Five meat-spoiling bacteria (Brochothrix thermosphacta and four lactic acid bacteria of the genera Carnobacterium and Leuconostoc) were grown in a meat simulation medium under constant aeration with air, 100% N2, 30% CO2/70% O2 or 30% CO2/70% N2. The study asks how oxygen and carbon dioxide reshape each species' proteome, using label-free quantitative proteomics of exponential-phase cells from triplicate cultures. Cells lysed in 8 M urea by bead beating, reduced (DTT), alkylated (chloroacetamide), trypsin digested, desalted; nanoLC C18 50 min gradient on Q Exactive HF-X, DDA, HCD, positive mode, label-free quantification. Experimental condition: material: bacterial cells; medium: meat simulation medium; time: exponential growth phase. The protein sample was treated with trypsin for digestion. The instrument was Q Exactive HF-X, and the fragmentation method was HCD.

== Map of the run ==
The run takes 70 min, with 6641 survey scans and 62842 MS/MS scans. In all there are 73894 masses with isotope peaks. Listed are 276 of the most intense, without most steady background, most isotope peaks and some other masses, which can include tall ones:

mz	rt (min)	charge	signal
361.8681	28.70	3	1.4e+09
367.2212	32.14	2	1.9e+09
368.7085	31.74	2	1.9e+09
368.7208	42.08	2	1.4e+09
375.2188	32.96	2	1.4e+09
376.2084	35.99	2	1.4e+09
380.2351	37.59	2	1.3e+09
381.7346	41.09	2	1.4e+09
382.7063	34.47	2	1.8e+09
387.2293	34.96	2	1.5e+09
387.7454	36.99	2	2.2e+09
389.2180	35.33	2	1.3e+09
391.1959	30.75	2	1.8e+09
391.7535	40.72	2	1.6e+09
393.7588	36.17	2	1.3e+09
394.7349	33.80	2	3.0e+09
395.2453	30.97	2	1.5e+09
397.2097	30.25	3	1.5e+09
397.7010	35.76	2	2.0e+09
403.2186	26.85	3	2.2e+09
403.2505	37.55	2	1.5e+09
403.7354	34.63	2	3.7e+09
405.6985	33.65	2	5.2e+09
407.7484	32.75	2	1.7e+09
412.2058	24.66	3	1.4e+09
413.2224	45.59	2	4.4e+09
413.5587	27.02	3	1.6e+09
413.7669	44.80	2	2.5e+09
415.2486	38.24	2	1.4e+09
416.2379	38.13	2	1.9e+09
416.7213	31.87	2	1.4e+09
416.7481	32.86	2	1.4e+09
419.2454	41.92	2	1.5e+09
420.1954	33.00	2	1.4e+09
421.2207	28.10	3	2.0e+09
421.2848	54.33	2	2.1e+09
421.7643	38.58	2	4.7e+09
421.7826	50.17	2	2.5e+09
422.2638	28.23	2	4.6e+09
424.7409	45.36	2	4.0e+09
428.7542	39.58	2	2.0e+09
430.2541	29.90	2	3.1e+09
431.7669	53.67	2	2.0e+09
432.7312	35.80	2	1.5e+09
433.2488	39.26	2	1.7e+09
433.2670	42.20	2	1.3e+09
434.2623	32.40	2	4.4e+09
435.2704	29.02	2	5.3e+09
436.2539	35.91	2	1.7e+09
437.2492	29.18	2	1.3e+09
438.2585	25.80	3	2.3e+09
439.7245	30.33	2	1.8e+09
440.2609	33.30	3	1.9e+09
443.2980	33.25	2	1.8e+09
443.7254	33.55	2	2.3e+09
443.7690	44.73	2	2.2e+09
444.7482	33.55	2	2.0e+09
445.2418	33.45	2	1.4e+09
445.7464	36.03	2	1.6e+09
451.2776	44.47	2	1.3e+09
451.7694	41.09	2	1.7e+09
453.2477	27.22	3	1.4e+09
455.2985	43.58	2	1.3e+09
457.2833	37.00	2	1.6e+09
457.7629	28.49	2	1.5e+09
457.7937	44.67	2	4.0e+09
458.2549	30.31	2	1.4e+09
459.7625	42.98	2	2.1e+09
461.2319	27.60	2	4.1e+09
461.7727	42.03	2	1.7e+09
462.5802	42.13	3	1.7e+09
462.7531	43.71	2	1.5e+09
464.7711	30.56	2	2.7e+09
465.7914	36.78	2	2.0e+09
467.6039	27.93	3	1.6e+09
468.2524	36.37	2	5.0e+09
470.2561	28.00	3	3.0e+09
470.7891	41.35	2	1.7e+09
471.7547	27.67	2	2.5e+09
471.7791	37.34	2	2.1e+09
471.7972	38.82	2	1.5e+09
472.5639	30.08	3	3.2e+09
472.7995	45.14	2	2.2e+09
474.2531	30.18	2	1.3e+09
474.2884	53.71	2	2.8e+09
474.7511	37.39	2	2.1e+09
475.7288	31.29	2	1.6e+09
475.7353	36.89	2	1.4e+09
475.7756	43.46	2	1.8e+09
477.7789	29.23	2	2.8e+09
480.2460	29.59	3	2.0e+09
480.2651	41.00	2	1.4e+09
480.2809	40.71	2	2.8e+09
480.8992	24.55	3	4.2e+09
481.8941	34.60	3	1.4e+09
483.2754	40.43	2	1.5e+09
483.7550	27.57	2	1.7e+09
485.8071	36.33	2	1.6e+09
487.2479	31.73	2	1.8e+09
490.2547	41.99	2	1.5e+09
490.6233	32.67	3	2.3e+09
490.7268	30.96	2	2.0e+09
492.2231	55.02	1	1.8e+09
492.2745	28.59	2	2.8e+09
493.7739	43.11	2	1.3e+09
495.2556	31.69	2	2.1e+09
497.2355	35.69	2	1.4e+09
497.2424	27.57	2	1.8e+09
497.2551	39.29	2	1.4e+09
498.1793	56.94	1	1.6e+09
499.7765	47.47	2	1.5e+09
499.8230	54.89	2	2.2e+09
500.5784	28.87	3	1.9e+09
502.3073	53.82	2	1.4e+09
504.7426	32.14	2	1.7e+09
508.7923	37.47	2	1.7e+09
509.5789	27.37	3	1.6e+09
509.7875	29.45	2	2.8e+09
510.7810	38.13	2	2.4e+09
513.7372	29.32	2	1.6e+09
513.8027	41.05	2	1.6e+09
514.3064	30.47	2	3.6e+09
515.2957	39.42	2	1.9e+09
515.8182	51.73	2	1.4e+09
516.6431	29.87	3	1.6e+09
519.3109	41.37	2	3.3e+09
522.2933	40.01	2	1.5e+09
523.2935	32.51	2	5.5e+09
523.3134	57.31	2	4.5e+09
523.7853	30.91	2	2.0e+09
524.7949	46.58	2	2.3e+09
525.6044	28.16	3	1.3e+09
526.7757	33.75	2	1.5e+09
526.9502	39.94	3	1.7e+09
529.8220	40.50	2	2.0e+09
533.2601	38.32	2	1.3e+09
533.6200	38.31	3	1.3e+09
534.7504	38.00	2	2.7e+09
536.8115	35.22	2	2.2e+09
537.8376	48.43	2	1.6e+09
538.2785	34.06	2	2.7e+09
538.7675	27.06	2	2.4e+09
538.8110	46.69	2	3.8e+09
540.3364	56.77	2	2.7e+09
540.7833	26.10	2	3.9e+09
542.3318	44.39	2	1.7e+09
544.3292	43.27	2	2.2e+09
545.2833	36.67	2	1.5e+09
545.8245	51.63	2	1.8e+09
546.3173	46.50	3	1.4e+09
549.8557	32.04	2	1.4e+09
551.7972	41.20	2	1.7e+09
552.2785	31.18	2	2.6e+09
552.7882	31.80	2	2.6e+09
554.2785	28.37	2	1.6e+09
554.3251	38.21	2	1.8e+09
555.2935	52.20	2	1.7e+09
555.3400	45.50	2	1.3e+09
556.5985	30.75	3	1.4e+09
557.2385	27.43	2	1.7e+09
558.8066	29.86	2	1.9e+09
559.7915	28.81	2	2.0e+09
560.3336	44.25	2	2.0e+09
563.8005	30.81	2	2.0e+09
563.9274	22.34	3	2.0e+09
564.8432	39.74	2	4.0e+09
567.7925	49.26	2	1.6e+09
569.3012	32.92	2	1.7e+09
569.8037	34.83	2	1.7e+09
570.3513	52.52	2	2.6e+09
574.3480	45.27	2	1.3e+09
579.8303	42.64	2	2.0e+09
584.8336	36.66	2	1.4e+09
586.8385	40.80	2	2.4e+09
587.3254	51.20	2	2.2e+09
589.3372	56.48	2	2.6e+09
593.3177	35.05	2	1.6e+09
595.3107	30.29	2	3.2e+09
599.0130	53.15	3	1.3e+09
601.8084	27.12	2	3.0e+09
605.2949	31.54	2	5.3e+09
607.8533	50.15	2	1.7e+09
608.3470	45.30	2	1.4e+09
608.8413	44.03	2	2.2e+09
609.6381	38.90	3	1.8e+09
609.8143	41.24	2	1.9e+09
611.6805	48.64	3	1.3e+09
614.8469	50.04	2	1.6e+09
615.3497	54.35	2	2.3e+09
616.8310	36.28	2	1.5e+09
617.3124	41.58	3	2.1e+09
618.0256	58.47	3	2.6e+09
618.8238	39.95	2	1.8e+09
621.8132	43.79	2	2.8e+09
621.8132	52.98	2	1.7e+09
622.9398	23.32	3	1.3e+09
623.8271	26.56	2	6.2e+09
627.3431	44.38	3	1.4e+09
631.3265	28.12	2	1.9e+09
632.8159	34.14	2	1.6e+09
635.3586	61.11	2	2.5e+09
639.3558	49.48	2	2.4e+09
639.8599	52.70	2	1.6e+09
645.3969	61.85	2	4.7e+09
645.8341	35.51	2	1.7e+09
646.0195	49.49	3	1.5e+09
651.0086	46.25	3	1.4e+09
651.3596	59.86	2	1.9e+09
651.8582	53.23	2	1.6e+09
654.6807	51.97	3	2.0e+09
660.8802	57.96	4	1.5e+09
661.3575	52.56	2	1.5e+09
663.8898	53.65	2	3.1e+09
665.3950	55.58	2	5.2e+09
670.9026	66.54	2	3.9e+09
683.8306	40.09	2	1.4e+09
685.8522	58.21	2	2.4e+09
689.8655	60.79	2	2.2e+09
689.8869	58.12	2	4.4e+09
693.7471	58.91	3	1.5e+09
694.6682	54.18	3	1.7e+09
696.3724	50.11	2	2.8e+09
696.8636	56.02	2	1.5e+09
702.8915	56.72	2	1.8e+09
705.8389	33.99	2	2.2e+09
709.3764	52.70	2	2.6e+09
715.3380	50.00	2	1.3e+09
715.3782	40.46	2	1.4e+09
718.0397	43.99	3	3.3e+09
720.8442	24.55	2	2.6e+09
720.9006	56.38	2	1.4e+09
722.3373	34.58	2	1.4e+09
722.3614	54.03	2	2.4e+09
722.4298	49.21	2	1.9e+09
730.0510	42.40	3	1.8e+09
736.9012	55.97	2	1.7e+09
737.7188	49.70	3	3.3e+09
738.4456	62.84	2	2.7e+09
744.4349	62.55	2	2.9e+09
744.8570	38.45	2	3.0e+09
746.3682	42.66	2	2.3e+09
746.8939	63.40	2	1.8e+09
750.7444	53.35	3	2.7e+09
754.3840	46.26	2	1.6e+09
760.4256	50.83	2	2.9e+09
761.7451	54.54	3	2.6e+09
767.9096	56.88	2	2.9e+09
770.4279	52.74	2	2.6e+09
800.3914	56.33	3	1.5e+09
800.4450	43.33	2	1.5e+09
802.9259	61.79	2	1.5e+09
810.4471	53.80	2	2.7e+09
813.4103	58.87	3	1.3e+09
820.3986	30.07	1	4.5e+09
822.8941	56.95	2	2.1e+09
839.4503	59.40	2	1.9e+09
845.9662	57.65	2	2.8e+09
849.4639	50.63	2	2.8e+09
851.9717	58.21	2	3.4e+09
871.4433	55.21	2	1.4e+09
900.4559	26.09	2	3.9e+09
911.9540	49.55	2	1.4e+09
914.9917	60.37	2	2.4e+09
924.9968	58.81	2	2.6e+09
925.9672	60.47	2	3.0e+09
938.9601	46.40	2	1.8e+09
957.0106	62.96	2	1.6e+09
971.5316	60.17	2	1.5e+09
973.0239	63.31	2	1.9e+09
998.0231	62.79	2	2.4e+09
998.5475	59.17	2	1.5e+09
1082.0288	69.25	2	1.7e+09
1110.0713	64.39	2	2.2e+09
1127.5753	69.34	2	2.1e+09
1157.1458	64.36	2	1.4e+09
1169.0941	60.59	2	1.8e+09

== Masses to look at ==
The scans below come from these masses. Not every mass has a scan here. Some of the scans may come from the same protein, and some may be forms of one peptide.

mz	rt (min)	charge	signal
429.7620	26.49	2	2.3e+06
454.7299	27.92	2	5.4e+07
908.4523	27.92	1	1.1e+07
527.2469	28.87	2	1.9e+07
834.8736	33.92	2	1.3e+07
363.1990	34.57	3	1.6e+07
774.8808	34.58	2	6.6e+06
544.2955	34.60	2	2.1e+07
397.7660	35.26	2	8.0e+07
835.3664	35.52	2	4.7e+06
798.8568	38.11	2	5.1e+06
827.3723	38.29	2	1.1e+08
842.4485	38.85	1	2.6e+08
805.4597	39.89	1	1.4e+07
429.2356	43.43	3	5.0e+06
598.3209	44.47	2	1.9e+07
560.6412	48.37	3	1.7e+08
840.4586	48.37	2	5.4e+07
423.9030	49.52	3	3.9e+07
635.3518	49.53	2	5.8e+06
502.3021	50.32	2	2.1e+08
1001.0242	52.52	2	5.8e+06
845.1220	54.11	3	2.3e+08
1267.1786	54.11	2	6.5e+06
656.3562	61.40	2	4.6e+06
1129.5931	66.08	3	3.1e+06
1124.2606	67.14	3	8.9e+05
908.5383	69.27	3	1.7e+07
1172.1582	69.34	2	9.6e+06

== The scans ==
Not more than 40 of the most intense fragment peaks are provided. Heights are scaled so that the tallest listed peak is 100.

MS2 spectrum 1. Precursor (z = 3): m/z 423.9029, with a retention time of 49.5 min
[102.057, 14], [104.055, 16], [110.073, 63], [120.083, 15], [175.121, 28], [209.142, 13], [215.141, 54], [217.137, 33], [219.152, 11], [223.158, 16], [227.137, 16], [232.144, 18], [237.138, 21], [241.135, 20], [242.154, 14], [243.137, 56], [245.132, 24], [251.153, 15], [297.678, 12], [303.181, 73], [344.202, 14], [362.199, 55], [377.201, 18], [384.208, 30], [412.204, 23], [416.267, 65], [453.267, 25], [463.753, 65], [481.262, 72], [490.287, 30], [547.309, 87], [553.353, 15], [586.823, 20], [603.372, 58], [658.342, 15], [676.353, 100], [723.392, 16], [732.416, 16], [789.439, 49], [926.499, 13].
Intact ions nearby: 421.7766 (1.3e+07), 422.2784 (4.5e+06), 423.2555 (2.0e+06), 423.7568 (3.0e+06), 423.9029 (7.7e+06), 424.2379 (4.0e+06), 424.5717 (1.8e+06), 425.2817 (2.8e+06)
Matched peaks: 175.121 = y1+; 232.144 = y2+; 303.181 = y3+; 416.267 = y4+; 547.309 = y5+; 676.353 = y6+; 789.439 = y7+; 926.499 = y8+; 463.753 = y8++; 586.823 = y10++; 245.132 = b2+; 344.202 = b3+; 481.262 = b4+; 241.135 = b4++; 297.678 = b5++; 723.392 = b6+; 362.199 = b6++; 658.342 = y6-H2O+; 217.137 = a2+; 453.267 = a4+; 209.142 = VH-CO internal; 215.141 = IE-CO internal; 223.158 = HI-CO internal; 237.138 = VH internal; 242.154 = LAG internal; 243.137 = IE internal; 251.153 = HI internal; 384.208 = FVH internal; 102.057 = Imm-E; 104.055 = Imm-M; 110.073 = Imm-H; 120.083 = Imm-F
Possible sequences:
#1 PFVHIEMLAGR, probability 0.99

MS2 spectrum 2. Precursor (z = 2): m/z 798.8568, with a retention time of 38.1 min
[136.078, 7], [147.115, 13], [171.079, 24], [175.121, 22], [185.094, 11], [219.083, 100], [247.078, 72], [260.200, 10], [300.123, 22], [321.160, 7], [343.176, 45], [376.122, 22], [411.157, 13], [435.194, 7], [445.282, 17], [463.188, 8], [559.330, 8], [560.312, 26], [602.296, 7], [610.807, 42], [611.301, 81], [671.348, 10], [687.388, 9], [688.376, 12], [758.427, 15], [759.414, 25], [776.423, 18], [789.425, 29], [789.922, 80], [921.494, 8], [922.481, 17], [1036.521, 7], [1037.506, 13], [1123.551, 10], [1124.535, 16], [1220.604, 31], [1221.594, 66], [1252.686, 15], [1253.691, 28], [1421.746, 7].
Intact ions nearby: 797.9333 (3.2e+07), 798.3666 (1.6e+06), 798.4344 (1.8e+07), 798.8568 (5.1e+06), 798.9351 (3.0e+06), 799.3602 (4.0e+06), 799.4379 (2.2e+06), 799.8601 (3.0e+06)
Matched peaks: 147.115 = y1+; 260.200 = y2+; 445.282 = y4+; 560.312 = y5+; 688.376 = y6+; 759.414 = y7+; 922.481 = y8+; 1037.506 = y9+; 1124.535 = y10+; 1221.594 = y11+; 611.301 = y11++; 247.078 = b2+; 376.122 = b3+; 671.348 = y6-NH3+; 602.296 = y11-H2O++; 219.083 = a2+; 185.094 = PS internal; 300.123 = PSD internal; 463.188 = PSDY internal; 136.078 = Imm-Y
Possible sequences:
#1 DMEPSDYAQN[Deamidated]GQLK, probability 0.98

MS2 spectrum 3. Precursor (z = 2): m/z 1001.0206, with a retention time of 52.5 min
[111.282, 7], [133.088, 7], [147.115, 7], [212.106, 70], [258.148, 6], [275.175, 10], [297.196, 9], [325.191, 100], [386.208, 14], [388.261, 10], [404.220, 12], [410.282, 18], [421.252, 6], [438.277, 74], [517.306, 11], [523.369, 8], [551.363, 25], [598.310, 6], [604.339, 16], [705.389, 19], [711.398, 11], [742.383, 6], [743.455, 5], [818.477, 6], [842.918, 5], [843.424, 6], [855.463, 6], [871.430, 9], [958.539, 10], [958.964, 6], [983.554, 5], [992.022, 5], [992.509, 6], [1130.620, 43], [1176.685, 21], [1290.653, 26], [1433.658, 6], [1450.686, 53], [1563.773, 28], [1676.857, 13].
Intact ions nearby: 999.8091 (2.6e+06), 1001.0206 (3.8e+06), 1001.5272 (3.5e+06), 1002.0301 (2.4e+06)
Matched peaks: 147.115 = y1+; 275.175 = y2+; 404.220 = y3+; 517.306 = y4+; 604.339 = y5+; 705.389 = y6+; 818.477 = y7+; 1130.620 = y10+; 1290.653 = y11+; 1450.686 = y12+; 1563.773 = y13+; 1676.857 = y14+; 212.106 = b2+; 325.191 = b3+; 438.277 = b4+; 551.363 = b5+; 711.398 = b6+; 871.430 = b7+; 258.148 = y2-NH3+; 386.208 = y3-H2O+; 1433.658 = y12-NH3+; 421.252 = b4-NH3+; 297.196 = a3+; 410.282 = a4+; 523.369 = a5+; 992.022 = p-H2O++; 992.509 = p-NH3++
Possible sequences:
#1 PNILIC[Carbamidomethyl]C[Carbamidomethyl]PTNITSIEQK, probability 0.99

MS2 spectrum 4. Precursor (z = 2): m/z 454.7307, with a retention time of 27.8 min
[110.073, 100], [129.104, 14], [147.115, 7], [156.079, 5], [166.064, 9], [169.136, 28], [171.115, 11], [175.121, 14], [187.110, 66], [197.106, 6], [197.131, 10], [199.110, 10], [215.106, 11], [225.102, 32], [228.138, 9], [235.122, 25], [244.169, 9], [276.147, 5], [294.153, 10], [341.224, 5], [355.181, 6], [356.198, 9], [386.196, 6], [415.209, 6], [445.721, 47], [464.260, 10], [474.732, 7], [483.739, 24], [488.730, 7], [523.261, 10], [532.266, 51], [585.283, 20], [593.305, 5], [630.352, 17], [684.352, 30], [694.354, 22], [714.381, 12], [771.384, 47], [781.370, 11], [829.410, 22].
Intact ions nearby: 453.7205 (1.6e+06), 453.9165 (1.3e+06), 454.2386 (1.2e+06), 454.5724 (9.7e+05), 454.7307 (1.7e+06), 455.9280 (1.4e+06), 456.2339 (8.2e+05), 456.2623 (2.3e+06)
Matched peaks: 147.115 = y1+; 294.153 = y2+; 464.260 = y4+; 593.305 = y5+; 694.354 = y6+; 215.106 = b2+; 129.104 = y1-H2O+; 630.352 = y6-CH4SO+; 187.110 = a2+; 445.721 = p-H2O++
Possible sequences:
#1 DVTEAVM[Oxidation]K, probability 0.99

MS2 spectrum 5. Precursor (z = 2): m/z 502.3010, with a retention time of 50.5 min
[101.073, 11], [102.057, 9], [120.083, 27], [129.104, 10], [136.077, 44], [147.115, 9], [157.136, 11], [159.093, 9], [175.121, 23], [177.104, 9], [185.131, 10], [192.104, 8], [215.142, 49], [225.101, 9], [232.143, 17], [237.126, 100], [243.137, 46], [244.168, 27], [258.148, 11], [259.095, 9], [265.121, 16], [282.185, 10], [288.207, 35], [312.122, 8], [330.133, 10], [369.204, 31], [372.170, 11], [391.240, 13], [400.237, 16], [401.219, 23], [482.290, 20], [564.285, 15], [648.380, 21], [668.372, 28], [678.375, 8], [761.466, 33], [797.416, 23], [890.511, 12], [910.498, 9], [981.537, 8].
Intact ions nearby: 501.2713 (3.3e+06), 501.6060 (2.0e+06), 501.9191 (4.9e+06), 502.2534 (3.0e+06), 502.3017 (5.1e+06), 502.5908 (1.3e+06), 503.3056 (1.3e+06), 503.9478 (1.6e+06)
Matched peaks: 147.115 = y1+; 244.168 = y2+; 391.240 = y3+; 648.380 = y6+; 761.466 = y7+; 890.511 = y8+; 243.137 = b2+; 129.104 = y1-H2O+; 215.142 = a2+; 258.148 = GTV internal; 102.057 = Imm-E; 120.083 = Imm-F
Possible sequences:
#1 IEIGTVFPK, probability 0.99

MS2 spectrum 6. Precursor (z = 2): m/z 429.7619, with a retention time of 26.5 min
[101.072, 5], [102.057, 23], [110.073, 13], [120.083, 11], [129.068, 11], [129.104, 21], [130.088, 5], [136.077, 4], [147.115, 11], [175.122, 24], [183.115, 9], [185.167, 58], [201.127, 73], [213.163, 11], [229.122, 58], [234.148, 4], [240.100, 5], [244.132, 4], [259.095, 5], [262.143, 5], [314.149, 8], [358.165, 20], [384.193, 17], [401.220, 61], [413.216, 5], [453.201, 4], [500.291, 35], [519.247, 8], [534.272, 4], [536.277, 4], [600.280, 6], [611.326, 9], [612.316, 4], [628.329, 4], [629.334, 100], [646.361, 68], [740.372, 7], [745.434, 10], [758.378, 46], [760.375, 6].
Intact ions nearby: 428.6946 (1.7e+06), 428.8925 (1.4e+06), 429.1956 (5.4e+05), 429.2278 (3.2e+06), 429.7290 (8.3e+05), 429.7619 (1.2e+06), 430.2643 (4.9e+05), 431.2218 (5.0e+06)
Matched peaks: 147.115 = y1+; 234.148 = y2+; 646.361 = y7+; 745.434 = y8+; 213.163 = b2+; 129.104 = y1-H2O+; 130.088 = y1-NH3+; 629.334 = y7-NH3+; 185.167 = a2+; 314.149 = GGAQ internal; 101.072 = Imm-Q
Possible sequences:
#1 LVGGAQVSK, probability 0.98
Further peaks fit a co-eluting peptide: VEEVPER, 2+, precursor 429.23. Ions: 175.122 = y1+; 229.122 = b2+; 358.165 = b3+; 401.220 = y3+; 500.291 = y4+; 758.378 = y6+

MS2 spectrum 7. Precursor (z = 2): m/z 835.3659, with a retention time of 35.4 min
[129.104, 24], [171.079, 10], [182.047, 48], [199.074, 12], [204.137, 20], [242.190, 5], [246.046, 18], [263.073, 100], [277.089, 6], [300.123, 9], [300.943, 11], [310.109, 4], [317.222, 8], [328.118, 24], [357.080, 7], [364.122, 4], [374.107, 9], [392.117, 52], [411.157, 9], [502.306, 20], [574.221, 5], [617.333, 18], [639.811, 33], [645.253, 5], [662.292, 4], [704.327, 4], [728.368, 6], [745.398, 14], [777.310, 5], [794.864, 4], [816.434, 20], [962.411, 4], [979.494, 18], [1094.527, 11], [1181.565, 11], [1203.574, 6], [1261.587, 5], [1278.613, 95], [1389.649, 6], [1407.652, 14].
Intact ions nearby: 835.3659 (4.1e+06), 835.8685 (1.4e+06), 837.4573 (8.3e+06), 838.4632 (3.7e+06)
Matched peaks: 204.137 = y2+; 317.222 = y3+; 502.306 = y5+; 617.333 = y6+; 745.398 = y7+; 816.434 = y8+; 979.494 = y9+; 1094.527 = y10+; 1181.565 = y11+; 1278.613 = y12+; 639.811 = y12++; 1407.652 = y13+; 704.327 = y13++; 263.073 = b2+; 392.117 = b3+; 728.368 = y7-NH3+; 1261.587 = y12-NH3+; 1389.649 = y13-H2O+; 199.074 = b2-CH4SO+; 328.118 = b3-CH4SO+; 374.107 = b3-H2O+; 364.122 = a3+; 242.190 = LK internal; 277.089 = M[Oxidation]E internal; 300.123 = PSD internal
Possible sequences:
#1 DM[Oxidation]EPSDYAQN[Deamidated]GQLKG, probability 0.99

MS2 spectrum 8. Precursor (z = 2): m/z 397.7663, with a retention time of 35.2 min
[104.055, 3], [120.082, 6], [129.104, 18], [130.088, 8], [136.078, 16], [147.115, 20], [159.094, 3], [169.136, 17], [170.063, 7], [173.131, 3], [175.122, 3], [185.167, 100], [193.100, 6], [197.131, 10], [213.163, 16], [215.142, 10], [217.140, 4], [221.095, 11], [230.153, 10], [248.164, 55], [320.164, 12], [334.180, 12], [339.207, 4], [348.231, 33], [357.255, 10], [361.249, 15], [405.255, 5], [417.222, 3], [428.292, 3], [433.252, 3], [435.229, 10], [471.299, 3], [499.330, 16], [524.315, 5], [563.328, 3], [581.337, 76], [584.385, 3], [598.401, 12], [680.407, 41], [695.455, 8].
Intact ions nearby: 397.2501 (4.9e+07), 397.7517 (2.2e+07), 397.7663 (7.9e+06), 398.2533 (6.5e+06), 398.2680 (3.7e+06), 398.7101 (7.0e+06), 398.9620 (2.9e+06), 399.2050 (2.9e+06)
Matched peaks: 147.115 = y1+; 357.255 = y3+; 471.299 = y4+; 130.088 = y1-NH3+
Possible sequences:
#1 LIPNIPK, probability 0.40
#2 anything else, probability 0.60

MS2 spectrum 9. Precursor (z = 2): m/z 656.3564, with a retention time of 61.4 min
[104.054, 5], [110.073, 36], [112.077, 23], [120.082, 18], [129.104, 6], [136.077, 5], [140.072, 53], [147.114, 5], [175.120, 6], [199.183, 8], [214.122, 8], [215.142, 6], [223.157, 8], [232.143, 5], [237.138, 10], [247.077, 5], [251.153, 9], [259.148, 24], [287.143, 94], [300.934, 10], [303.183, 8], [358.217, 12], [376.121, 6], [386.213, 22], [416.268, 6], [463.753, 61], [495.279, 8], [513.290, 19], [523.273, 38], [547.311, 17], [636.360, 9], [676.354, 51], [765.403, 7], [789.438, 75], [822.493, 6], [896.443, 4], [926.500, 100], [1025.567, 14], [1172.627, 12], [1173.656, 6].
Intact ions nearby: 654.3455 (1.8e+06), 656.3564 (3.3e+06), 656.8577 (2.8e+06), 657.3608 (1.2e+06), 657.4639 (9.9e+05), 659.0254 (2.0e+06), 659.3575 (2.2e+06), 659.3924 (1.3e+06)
Compared with scan 1, this peptide measures about 42.01 Da heavier. The peaks in common include that scan's y2+, y3+, y4+, y5+, y6+, y7+, y8+ and y8++. Shifted by that mass: that scan's b2+ to 287.143, b3+ to 386.213, b4+ to 523.273, b6+ to 765.403.
Matched peaks: 175.120 = y1+; 232.143 = y2+; 303.183 = y3+; 416.268 = y4+; 547.311 = y5+; 676.354 = y6+; 789.438 = y7+; 926.500 = y8+; 463.753 = y8++; 1025.567 = y9+; 513.290 = y9++; 1172.627 = y10+; 140.072 = b1+; 287.143 = b2+; 386.213 = b3+; 523.273 = b4+; 636.360 = b5+; 765.403 = b6+; 896.443 = b7+; 112.077 = a1+; 259.148 = a2+; 358.217 = a3+; 495.279 = a4+; 223.157 = HI-CO internal; 237.138 = VH internal; 251.153 = HI internal; 104.054 = Imm-M; 110.073 = Imm-H; 120.082 = Imm-F
Possible sequences:
#1 [Acetyl]-PFVHIEMLAGR, probability 0.99

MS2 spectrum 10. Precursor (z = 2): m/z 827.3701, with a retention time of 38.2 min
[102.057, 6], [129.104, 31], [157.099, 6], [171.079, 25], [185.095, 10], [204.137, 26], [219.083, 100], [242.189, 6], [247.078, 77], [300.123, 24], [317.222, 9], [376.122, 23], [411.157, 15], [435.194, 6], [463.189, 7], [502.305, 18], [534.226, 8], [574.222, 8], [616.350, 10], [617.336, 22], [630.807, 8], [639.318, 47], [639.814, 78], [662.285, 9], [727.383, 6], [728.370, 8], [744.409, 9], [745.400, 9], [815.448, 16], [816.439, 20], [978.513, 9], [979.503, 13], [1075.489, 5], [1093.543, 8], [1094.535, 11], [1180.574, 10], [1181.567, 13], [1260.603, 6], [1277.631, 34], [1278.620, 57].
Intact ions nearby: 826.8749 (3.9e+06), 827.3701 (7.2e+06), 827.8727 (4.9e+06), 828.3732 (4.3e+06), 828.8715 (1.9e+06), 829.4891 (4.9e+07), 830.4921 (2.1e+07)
Against scan 7, this peptide measures about 15.99 Da lighter. Recurring here: scan 7's y6+, y7+, y8+, y9+, y10+, y11+, y12+ and y12++. Shifted by that mass: scan 7's b2+ to 247.078, b3+ to 376.122.
Matched peaks: 204.137 = y2+; 317.222 = y3+; 502.305 = y5+; 617.336 = y6+; 745.400 = y7+; 816.439 = y8+; 979.503 = y9+; 1094.535 = y10+; 1181.567 = y11+; 1278.620 = y12+; 639.814 = y12++; 247.078 = b2+; 376.122 = b3+; 728.370 = y7-NH3+; 1260.603 = y12-H2O+; 630.807 = y12-H2O++; 219.083 = a2+; 157.099 = PS-CO internal; 185.095 = PS internal; 242.189 = LK internal; 300.123 = PSD internal; 463.189 = PSDY internal; 534.226 = PSDYA internal; 662.285 = PSDYAQ internal; 102.057 = Imm-E
Possible sequences:
#1 DMEPSDYAQN[Deamidated]GQLKG, probability 0.80
#2 DMEPSDYAQNGQLKG isolated at M+1, probability 0.05

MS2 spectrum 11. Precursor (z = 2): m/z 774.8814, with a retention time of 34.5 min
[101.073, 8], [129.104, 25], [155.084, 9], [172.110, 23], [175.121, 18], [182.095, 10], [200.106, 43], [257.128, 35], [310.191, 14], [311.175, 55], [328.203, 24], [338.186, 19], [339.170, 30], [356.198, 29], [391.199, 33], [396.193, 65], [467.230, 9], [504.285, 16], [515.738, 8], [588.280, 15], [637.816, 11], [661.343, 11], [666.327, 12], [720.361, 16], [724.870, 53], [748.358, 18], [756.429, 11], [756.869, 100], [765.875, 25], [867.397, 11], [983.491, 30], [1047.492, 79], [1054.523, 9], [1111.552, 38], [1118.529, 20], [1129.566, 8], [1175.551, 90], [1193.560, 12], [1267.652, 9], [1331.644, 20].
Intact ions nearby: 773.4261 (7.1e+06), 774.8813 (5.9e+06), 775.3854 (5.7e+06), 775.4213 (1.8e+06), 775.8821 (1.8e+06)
Matched peaks: -
Possible sequences: unknown

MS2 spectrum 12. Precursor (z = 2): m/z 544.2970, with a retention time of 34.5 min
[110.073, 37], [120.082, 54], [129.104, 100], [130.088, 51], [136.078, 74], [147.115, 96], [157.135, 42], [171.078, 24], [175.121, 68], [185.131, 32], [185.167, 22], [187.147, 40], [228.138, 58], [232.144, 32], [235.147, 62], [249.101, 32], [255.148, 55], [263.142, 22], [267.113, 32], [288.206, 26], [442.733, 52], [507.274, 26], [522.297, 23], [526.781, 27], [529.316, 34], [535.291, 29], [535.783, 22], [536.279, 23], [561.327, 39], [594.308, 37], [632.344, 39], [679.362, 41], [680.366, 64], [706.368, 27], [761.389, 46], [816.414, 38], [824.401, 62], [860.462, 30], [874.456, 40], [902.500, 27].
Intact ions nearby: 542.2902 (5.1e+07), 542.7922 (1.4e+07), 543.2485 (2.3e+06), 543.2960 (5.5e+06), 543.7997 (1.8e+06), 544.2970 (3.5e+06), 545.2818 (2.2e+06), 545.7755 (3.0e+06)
Matched peaks: 175.121 = y1+; 529.316 = y5+; 874.456 = y8+; 816.414 = b8+; 255.148 = y2-NH3+; 535.291 = p-H2O++; 535.783 = p-NH3++
Possible sequences:
#1 GRDMVSGLPR, probability 0.90

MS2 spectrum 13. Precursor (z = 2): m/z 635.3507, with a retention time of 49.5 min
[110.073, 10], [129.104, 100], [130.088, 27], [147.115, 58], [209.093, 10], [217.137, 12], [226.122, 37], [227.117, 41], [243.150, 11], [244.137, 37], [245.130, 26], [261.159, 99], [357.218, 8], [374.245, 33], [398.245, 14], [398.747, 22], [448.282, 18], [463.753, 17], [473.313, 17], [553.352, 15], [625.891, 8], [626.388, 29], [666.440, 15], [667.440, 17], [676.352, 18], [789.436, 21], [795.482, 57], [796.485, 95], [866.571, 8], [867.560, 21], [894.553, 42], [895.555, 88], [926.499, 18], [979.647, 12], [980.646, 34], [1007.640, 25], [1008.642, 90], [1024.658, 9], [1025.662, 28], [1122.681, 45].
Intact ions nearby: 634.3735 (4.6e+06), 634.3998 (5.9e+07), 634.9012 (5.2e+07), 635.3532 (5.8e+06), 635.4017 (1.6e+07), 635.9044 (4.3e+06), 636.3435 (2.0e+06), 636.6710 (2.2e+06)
Same neutral mass as scan 1, at another charge and at about the same time. Shared peaks include scan 1's b2+, y6+, y7+, y8+ and y8++.
Matched peaks: 676.352 = y6+; 789.436 = y7+; 926.499 = y8+; 463.753 = y8++; 245.130 = b2+; 227.117 = b2-H2O+; 217.137 = a2+; 110.073 = Imm-H
Possible sequences:
#1 PFVHIEMLAGR, probability 0.90
Further peaks fit a co-eluting peptide: SRPVLLEVLNK, 2+, precursor 634.40. Ions: 147.115 = y1+; 261.159 = y2+; 374.245 = y3+; 473.313 = y4+; 553.352 = b5+; 666.440 = b6+; 795.482 = b7+; 894.553 = b8+; 1007.640 = b9+

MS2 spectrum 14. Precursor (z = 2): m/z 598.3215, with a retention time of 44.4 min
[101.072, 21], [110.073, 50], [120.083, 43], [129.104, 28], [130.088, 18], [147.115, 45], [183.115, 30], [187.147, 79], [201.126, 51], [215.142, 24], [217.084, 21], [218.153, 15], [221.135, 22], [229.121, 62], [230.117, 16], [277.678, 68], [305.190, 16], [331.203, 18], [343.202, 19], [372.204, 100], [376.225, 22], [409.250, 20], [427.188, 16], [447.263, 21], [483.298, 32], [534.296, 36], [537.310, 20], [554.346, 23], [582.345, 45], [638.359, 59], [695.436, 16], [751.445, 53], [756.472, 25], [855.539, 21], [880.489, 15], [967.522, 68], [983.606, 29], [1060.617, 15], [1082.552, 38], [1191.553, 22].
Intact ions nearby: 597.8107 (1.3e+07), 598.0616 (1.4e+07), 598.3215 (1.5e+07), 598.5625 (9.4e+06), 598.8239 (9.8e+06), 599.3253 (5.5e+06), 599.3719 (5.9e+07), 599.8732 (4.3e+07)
Matched peaks: 147.115 = y1+; 409.250 = y3+; 537.310 = y4+; 638.359 = y5+; 751.445 = y6+; 376.225 = y6++; 880.489 = y7+; 967.522 = y8+; 1082.552 = y9+; 229.121 = b2+; 129.104 = y1-H2O+; 130.088 = y1-NH3+; 427.188 = b4-H2O+; 201.126 = a2+; 343.202 = ITQ internal; 101.072 = Imm-Q
Possible sequences:
#1 LDSEITQYVK, probability 0.99
Further peaks fit a co-eluting peptide: TRNPIIFAFHPSAQNC[Carbamidomethyl]SAASAK, 4+, precursor 597.81. Ions: 218.153 = y2+; 372.204 = b3+; 447.263 = y5+; 534.296 = y6+; 582.345 = b5+; 1191.553 = y12+

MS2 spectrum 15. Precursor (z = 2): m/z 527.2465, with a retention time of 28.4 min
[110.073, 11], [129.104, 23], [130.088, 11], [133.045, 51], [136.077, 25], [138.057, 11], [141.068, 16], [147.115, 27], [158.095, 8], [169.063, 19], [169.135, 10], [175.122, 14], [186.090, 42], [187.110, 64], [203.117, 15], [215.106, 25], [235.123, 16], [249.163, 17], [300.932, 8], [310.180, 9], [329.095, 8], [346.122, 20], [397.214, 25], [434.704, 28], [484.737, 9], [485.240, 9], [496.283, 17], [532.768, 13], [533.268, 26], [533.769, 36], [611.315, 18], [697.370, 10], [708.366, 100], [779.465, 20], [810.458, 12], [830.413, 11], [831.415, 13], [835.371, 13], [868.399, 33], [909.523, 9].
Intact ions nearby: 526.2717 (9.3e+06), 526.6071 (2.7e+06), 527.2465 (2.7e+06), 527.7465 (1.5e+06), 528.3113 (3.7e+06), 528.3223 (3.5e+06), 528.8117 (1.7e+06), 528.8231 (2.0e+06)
Matched peaks: 147.115 = y1+; 310.180 = y2+; 397.214 = y3+; 496.283 = y4+; 611.315 = y5+; 708.366 = y6+; 868.399 = y7+; 434.704 = y7++; 186.090 = b2+; 346.122 = b3+; 129.104 = y1-H2O+; 130.088 = y1-NH3+; 169.063 = b2-NH3+; 329.095 = b3-NH3+; 158.095 = a2+; 187.110 = VS internal; 215.106 = DV internal; 133.045 = Imm-C(cam); 136.077 = Imm-Y
Possible sequences:
#1 ANC[Carbamidomethyl]PDVSYK, probability 0.99

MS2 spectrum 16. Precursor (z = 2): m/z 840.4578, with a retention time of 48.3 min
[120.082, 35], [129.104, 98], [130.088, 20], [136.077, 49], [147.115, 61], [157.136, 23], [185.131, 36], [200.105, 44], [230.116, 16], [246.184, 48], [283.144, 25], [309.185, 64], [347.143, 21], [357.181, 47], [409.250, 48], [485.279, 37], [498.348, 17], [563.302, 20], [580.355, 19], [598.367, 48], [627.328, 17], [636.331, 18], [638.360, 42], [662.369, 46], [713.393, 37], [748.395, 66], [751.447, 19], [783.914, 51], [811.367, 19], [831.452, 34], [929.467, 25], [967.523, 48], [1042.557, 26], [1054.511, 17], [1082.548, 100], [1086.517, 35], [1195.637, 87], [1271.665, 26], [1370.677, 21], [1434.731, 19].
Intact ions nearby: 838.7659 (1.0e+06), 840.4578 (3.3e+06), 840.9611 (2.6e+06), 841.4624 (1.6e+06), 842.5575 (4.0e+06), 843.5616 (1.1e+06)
Compared with scan 14, the neutral mass is about 484.27 Da heavier. Recurring here: that scan's y1+, y3+, y5+, y6+, y8+ and y9+. Moved by the same mass: that scan's b2+ to 713.393 (b7+ here).
Matched peaks: 147.115 = y1+; 246.184 = y2+; 409.250 = y3+; 638.360 = y5+; 751.447 = y6+; 967.523 = y8+; 1082.548 = y9+; 1195.637 = y10+; 662.369 = y11++; 748.395 = y13++; 783.914 = y14++; 185.131 = b2+; 357.181 = b4+; 485.279 = b5+; 598.367 = b6+; 713.393 = b7+; 929.467 = b9+; 1042.557 = b10+; 1271.665 = b12+; 636.331 = b12++; 1434.731 = b13+; 129.104 = y1-H2O+; 130.088 = y1-NH3+; 580.355 = b6-H2O+; 563.302 = b11-H2O++; 627.328 = b12-H2O++; 157.136 = a2+; 831.452 = p-H2O++; 230.116 = TQ internal; 136.077 = Imm-Y
Possible sequences:
#1 LAGDKLDSEITQYVK, probability 0.99

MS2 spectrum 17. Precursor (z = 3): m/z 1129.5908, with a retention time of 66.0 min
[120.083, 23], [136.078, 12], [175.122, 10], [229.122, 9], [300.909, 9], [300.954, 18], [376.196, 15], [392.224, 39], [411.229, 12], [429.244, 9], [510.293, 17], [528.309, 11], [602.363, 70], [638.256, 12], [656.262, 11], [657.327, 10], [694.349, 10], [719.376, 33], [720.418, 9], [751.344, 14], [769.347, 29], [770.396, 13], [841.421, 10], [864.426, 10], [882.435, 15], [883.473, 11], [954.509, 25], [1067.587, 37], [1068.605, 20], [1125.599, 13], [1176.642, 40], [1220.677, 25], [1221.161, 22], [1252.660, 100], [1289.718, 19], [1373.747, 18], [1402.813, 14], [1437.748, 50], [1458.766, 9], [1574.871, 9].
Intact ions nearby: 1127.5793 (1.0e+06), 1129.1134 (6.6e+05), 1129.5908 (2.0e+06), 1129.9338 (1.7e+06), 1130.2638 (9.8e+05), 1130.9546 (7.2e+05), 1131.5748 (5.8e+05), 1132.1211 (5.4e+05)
Matched peaks: 175.122 = y1+; 1125.599 = y10+; 1437.748 = y14+; 719.376 = y14++; 1252.660 = y23++; 1373.747 = y25++; 229.122 = b2+; 376.196 = b3+; 769.347 = b6+; 882.435 = b7+; 1220.677 = y23-CH4SO++; 751.344 = b6-H2O+; 864.426 = b7-H2O+; 694.349 = PPQIEE internal; 120.083 = Imm-F; 136.078 = Imm-Y
Possible sequences:
#1 IDFYTELPPQIEEFIIPGGTPVASQLHM[Oxidation]AR isolated at M+1, probability 0.60
#2 anything else, probability 0.40

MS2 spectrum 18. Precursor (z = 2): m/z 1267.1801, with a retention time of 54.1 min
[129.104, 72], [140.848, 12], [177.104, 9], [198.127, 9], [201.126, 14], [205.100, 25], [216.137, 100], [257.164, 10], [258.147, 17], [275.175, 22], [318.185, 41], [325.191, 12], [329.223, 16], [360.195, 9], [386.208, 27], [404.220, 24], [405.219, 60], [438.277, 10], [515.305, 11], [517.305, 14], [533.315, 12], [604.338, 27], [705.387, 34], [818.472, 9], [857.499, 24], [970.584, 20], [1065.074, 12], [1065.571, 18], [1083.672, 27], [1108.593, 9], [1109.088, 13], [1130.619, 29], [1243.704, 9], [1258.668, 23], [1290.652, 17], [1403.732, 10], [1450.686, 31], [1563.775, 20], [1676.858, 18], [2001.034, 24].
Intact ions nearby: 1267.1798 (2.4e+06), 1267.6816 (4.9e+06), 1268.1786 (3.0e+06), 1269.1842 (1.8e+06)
Relative to scan 3, the neutral mass is about 532.32 Da heavier. Shared peaks include scan 3's y5+, y6+, y7+, y10+, y11+, y12+, y13+ and y14+. Moved by the same mass: that scan's b3+ to 857.499 (b8+ here), b4+ to 970.584 (b9+ here), b5+ to 1083.672 (b10+ here), b6+ to 1243.704 (b11+ here), b7+ to 1403.732 (b12+ here).
Matched peaks: 275.175 = y2+; 404.220 = y3+; 517.305 = y4+; 604.338 = y5+; 705.387 = y6+; 818.472 = y7+; 1130.619 = y10+; 1290.652 = y11+; 1450.686 = y12+; 1563.775 = y13+; 1676.858 = y14+; 2001.034 = y17+; 1065.074 = y18++; 1108.593 = y19++; 205.100 = b2+; 318.185 = b3+; 405.219 = b4+; 533.315 = b5+; 857.499 = b8+; 970.584 = b9+; 1083.672 = b10+; 1243.704 = b11+; 1403.732 = b12+; 1065.571 = b19++; 129.104 = y1-H2O+; 257.164 = y2-H2O+; 258.147 = y2-NH3+; 386.208 = y3-H2O+; 515.305 = b5-H2O+; 177.104 = a2+; 1258.668 = p-NH3++; 198.127 = SK-H2O internal; 201.126 = LS internal; 216.137 = SK internal; 325.191 = PNI internal; 329.223 = LSK internal; 438.277 = PNIL internal; 1109.088 = y19++ isotope
Possible sequences:
#1 GFLSKPNILIC[Carbamidomethyl]C[Carbamidomethyl]PTNITSIEQK, probability 0.99

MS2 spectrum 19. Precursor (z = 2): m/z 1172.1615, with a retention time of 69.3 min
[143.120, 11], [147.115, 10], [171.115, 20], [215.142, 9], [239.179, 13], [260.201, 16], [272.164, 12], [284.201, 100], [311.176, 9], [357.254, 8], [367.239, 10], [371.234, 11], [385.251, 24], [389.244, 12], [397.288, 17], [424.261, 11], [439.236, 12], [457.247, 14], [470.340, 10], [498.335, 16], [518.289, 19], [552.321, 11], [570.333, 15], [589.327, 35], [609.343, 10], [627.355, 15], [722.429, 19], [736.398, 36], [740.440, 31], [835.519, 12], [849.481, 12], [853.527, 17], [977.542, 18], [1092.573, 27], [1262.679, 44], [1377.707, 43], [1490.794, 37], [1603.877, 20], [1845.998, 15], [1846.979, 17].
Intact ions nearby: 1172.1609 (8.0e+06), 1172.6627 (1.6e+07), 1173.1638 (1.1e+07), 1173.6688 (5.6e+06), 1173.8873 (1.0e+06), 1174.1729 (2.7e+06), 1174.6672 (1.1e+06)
Matched peaks: 147.115 = y1+; 260.201 = y2+; 389.244 = y3+; 518.289 = y4+; 589.327 = y5+; 736.398 = y6+; 849.481 = y7+; 977.542 = y8+; 1092.573 = y9+; 1262.679 = y11+; 1377.707 = y12+; 1490.794 = y13+; 1603.877 = y14+; 1845.998 = y18+; 171.115 = b2+; 284.201 = b3+; 397.288 = b4+; 498.335 = b5+; 740.440 = b9+; 853.527 = b10+; 371.234 = y3-H2O+; 722.429 = b9-H2O+; 835.519 = b10-H2O+; 143.120 = a2+; 470.340 = a5+; 215.142 = LT internal; 272.164 = LTG internal; 385.251 = ILTG internal
Possible sequences:
#1 GIILTGGGALLDGIDQLFAEELK, probability 0.99

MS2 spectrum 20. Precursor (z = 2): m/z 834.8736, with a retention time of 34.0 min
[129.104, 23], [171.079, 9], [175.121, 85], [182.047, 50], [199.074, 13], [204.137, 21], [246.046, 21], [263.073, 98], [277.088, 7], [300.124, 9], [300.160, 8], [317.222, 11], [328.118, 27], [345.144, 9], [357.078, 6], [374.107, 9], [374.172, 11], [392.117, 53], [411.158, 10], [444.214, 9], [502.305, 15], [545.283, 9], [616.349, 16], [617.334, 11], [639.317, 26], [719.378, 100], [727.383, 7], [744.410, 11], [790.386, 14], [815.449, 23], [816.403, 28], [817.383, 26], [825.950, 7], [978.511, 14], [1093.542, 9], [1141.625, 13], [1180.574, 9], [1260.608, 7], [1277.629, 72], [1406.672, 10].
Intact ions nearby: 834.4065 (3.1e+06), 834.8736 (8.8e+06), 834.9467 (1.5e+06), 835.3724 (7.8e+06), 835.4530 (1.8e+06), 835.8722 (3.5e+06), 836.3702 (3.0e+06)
Compared with scan 7, this peptide measures about 0.98 Da lighter. Recurring here: that scan's b2+, b3+, y2+, y3+ and y5+. Moved by the same mass: that scan's y6+ to 616.349, y7+ to 744.410, y8+ to 815.449, y9+ to 978.511, y10+ to 1093.542.
Matched peaks: 204.137 = y2+; 317.222 = y3+; 502.305 = y5+; 616.349 = y6+; 744.410 = y7+; 815.449 = y8+; 978.511 = y9+; 1093.542 = y10+; 1180.574 = y11+; 1277.629 = y12+; 639.317 = y12++; 1406.672 = y13+; 263.073 = b2+; 392.117 = b3+; 727.383 = y7-NH3+; 1260.608 = y12-NH3+; 199.074 = b2-CH4SO+; 328.118 = b3-CH4SO+; 374.107 = b3-H2O+; 277.088 = M[Oxidation]E internal; 300.124 = PSD internal
Possible sequences:
#1 DM[Oxidation]EPSDYAQNGQLKG, probability 0.99

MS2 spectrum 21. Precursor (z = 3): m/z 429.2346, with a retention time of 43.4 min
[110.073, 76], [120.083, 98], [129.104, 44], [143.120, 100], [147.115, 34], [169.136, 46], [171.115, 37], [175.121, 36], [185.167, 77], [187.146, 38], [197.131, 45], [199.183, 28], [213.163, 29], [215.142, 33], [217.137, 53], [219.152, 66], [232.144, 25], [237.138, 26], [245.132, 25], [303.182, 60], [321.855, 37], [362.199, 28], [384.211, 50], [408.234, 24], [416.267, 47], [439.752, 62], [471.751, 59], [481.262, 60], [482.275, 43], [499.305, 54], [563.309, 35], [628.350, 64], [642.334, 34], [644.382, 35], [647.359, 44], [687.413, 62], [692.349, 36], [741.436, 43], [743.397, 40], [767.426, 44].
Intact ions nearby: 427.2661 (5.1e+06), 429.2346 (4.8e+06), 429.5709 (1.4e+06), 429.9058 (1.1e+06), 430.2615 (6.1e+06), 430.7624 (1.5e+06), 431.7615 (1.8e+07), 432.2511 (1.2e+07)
Against scan 1, this peptide measures about 16.00 Da heavier. Shared peaks include that scan's b2+, b4+, b6++, y1+, y2+, y3+ and y4+. Moved by the same mass, divided by the ion's charge: that scan's y5+ to 563.309, y6+ to 692.349, y8++ to 471.751.
Matched peaks: 175.121 = y1+; 232.144 = y2+; 303.182 = y3+; 416.267 = y4+; 563.309 = y5+; 692.349 = y6+; 471.751 = y8++; 245.132 = b2+; 481.262 = b4+; 362.199 = b6++; 499.305 = y5-CH4SO+; 628.350 = y6-CH4SO+; 741.436 = y7-CH4SO+; 439.752 = y8-CH4SO++; 217.137 = a2+; 384.211 = FVH internal; 110.073 = Imm-H; 120.083 = Imm-F
Possible sequences:
#1 PFVHIEM[Oxidation]LAGR, probability 0.99

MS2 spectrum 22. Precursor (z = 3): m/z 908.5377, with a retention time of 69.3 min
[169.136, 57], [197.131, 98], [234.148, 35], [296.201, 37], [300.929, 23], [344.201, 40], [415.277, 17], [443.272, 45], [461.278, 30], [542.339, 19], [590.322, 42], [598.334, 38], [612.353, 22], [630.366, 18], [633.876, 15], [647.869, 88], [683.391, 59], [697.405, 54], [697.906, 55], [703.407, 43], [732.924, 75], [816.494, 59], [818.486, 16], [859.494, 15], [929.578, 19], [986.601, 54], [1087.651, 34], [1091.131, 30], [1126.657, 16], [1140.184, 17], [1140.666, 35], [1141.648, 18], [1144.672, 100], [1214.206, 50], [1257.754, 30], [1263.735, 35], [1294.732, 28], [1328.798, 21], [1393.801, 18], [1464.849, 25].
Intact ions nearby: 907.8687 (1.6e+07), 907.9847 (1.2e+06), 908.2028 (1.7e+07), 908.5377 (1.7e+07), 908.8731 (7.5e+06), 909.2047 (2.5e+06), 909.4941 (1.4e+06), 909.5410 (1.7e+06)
Matched peaks: 234.148 = y2+; 461.278 = y4+; 590.322 = y5+; 703.407 = y6+; 816.494 = y7+; 929.578 = y8+; 986.601 = y9+; 1087.651 = y10+; 1144.672 = y11+; 1257.754 = y12+; 1328.798 = y13+; 197.131 = b2+; 296.201 = b3+; 443.272 = b4+; 542.339 = b5+; 612.353 = b11++; 1294.732 = b12+; 647.869 = b12++; 1393.801 = b13+; 697.405 = b13++; 1464.849 = b14+; 732.924 = b14++; 1126.657 = y11-H2O+; 859.494 = b17-H2O++; 169.136 = a2+; 415.277 = a4+; 344.201 = PVF internal; 697.906 = b13++ isotope
Possible sequences:
#1 VPVFVAERPLDAVALGTGILLENISK isolated at M+2, probability 0.99

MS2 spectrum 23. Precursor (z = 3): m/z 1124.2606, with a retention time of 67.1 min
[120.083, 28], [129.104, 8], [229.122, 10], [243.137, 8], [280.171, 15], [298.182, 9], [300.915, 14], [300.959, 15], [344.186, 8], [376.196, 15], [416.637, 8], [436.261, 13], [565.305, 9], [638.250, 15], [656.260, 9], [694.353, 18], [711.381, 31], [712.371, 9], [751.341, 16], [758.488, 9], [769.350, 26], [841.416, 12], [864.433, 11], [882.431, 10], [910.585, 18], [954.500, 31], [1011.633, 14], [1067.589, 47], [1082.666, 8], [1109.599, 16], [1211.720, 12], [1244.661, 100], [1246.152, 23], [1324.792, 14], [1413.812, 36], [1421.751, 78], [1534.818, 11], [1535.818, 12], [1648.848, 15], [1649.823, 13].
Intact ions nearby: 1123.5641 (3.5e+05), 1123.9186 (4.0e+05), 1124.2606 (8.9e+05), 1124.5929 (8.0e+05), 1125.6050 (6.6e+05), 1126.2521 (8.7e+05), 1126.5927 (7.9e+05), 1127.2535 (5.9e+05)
Matched peaks: 1109.599 = y10+; 1421.751 = y14+; 711.381 = y14++; 1534.818 = y15+; 1244.661 = y23++; 229.122 = b2+; 376.196 = b3+; 769.350 = b6+; 882.431 = b7+; 751.341 = b6-H2O+; 864.433 = b7-H2O+; 243.137 = EL internal; 280.171 = TPV-H2O internal; 298.182 = TPV internal; 344.186 = TEL internal; 436.261 = LPPQ internal; 565.305 = PPQIE internal; 694.353 = PPQIEE internal; 120.083 = Imm-F; 1535.818 = y15+ isotope
Possible sequences:
#1 IDFYTELPPQIEEFIIPGGTPVASQLHMAR isolated at M+1, probability 0.60
#2 anything else, probability 0.40

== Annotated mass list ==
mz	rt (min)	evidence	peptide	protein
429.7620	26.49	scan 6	LVGGAQVSK	Corrinoid adenosyltransferase (A0AAW9JQP6)
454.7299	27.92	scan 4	DVTEAVM[Oxidation]K	2-hydroxymuconate tautomerase (A0AAW9K2D1)
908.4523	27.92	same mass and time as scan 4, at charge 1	DVTEAVM[Oxidation]K	2-hydroxymuconate tautomerase (A0AAW9K2D1)
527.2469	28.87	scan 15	ANC[Carbamidomethyl]PDVSYK	Corrinoid adenosyltransferase (A0AAW9JQP6)
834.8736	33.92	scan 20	DM[Oxidation]EPSDYAQNGQLKG	2-hydroxymuconate tautomerase (A0AAW9K2D1)
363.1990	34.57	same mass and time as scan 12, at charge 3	GRDMVSGLPR	mreB
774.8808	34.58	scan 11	unassigned	-
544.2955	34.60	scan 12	GRDMVSGLPR	mreB
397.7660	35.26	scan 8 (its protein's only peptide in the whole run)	LIPNIPK (only a guess)	HK97 gp10 family phage protein (A0AAW9K1G5), if the peptide is right (rests on one peptide)
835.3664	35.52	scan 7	DM[Oxidation]EPSDYAQN[Deamidated]GQLKG	2-hydroxymuconate tautomerase (A0AAW9K2D1)
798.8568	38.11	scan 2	DMEPSDYAQN[Deamidated]GQLK	2-hydroxymuconate tautomerase (A0AAW9K2D1)
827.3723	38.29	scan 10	DMEPSDYAQN[Deamidated]GQLKG (uncertain)	2-hydroxymuconate tautomerase (A0AAW9K2D1)
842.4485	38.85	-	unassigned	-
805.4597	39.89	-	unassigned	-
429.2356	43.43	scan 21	PFVHIEM[Oxidation]LAGR	2-hydroxymuconate tautomerase (A0AAW9K2D1)
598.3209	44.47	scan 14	LDSEITQYVK	mreB
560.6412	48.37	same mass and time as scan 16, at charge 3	LAGDKLDSEITQYVK	mreB
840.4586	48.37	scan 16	LAGDKLDSEITQYVK	mreB
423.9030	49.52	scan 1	PFVHIEMLAGR	2-hydroxymuconate tautomerase (A0AAW9K2D1)
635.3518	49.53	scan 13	PFVHIEMLAGR	2-hydroxymuconate tautomerase (A0AAW9K2D1)
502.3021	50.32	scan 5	IEIGTVFPK	mreB
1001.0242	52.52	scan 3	PNILIC[Carbamidomethyl]C[Carbamidomethyl]PTNITSIEQK	mreB
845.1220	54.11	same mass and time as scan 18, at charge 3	GFLSKPNILIC[Carbamidomethyl]C[Carbamidomethyl]PTNITSIEQK	mreB
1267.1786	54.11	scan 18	GFLSKPNILIC[Carbamidomethyl]C[Carbamidomethyl]PTNITSIEQK	mreB
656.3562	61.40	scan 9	[Acetyl]-PFVHIEMLAGR	2-hydroxymuconate tautomerase (A0AAW9K2D1)
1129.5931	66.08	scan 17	IDFYTELPPQIEEFIIPGGTPVASQLHM[Oxidation]AR isolated at M+1 (uncertain)	Corrinoid adenosyltransferase (A0AAW9JQP6), if the peptide is right
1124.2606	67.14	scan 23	IDFYTELPPQIEEFIIPGGTPVASQLHMAR isolated at M+1 (uncertain)	Corrinoid adenosyltransferase (A0AAW9JQP6), if the peptide is right
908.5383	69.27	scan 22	VPVFVAERPLDAVALGTGILLENISK isolated at M+2	mreB
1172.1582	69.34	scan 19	GIILTGGGALLDGIDQLFAEELK	mreB

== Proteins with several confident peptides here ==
- Scans 1, 2, 4, 7, 9, 10, 13, 20 and 21: 4 peptides of 2-hydroxymuconate tautomerase (RAK27_09540, A0AAW9K2D1). These scans cover residues 2-12, 23-30 and 45-59 of its 59 residues.
- Scans 3, 5, 12, 14, 16, 18, 19 and 22: 8 peptides of Cell shape-determining protein MreB (mreB, A0AAW9K1M6). These scans cover residues 90-111, 176-190, 207-215, 225-234 and 277-325 of its 328 residues.
- Scans 6 and 15: 2 peptides of Corrinoid adenosyltransferase (RAK27_04025, A0AAW9JQP6). These scans cover residues 15-23 and 171-179 of its 191 residues. Scans 17 and 23 may belong here too.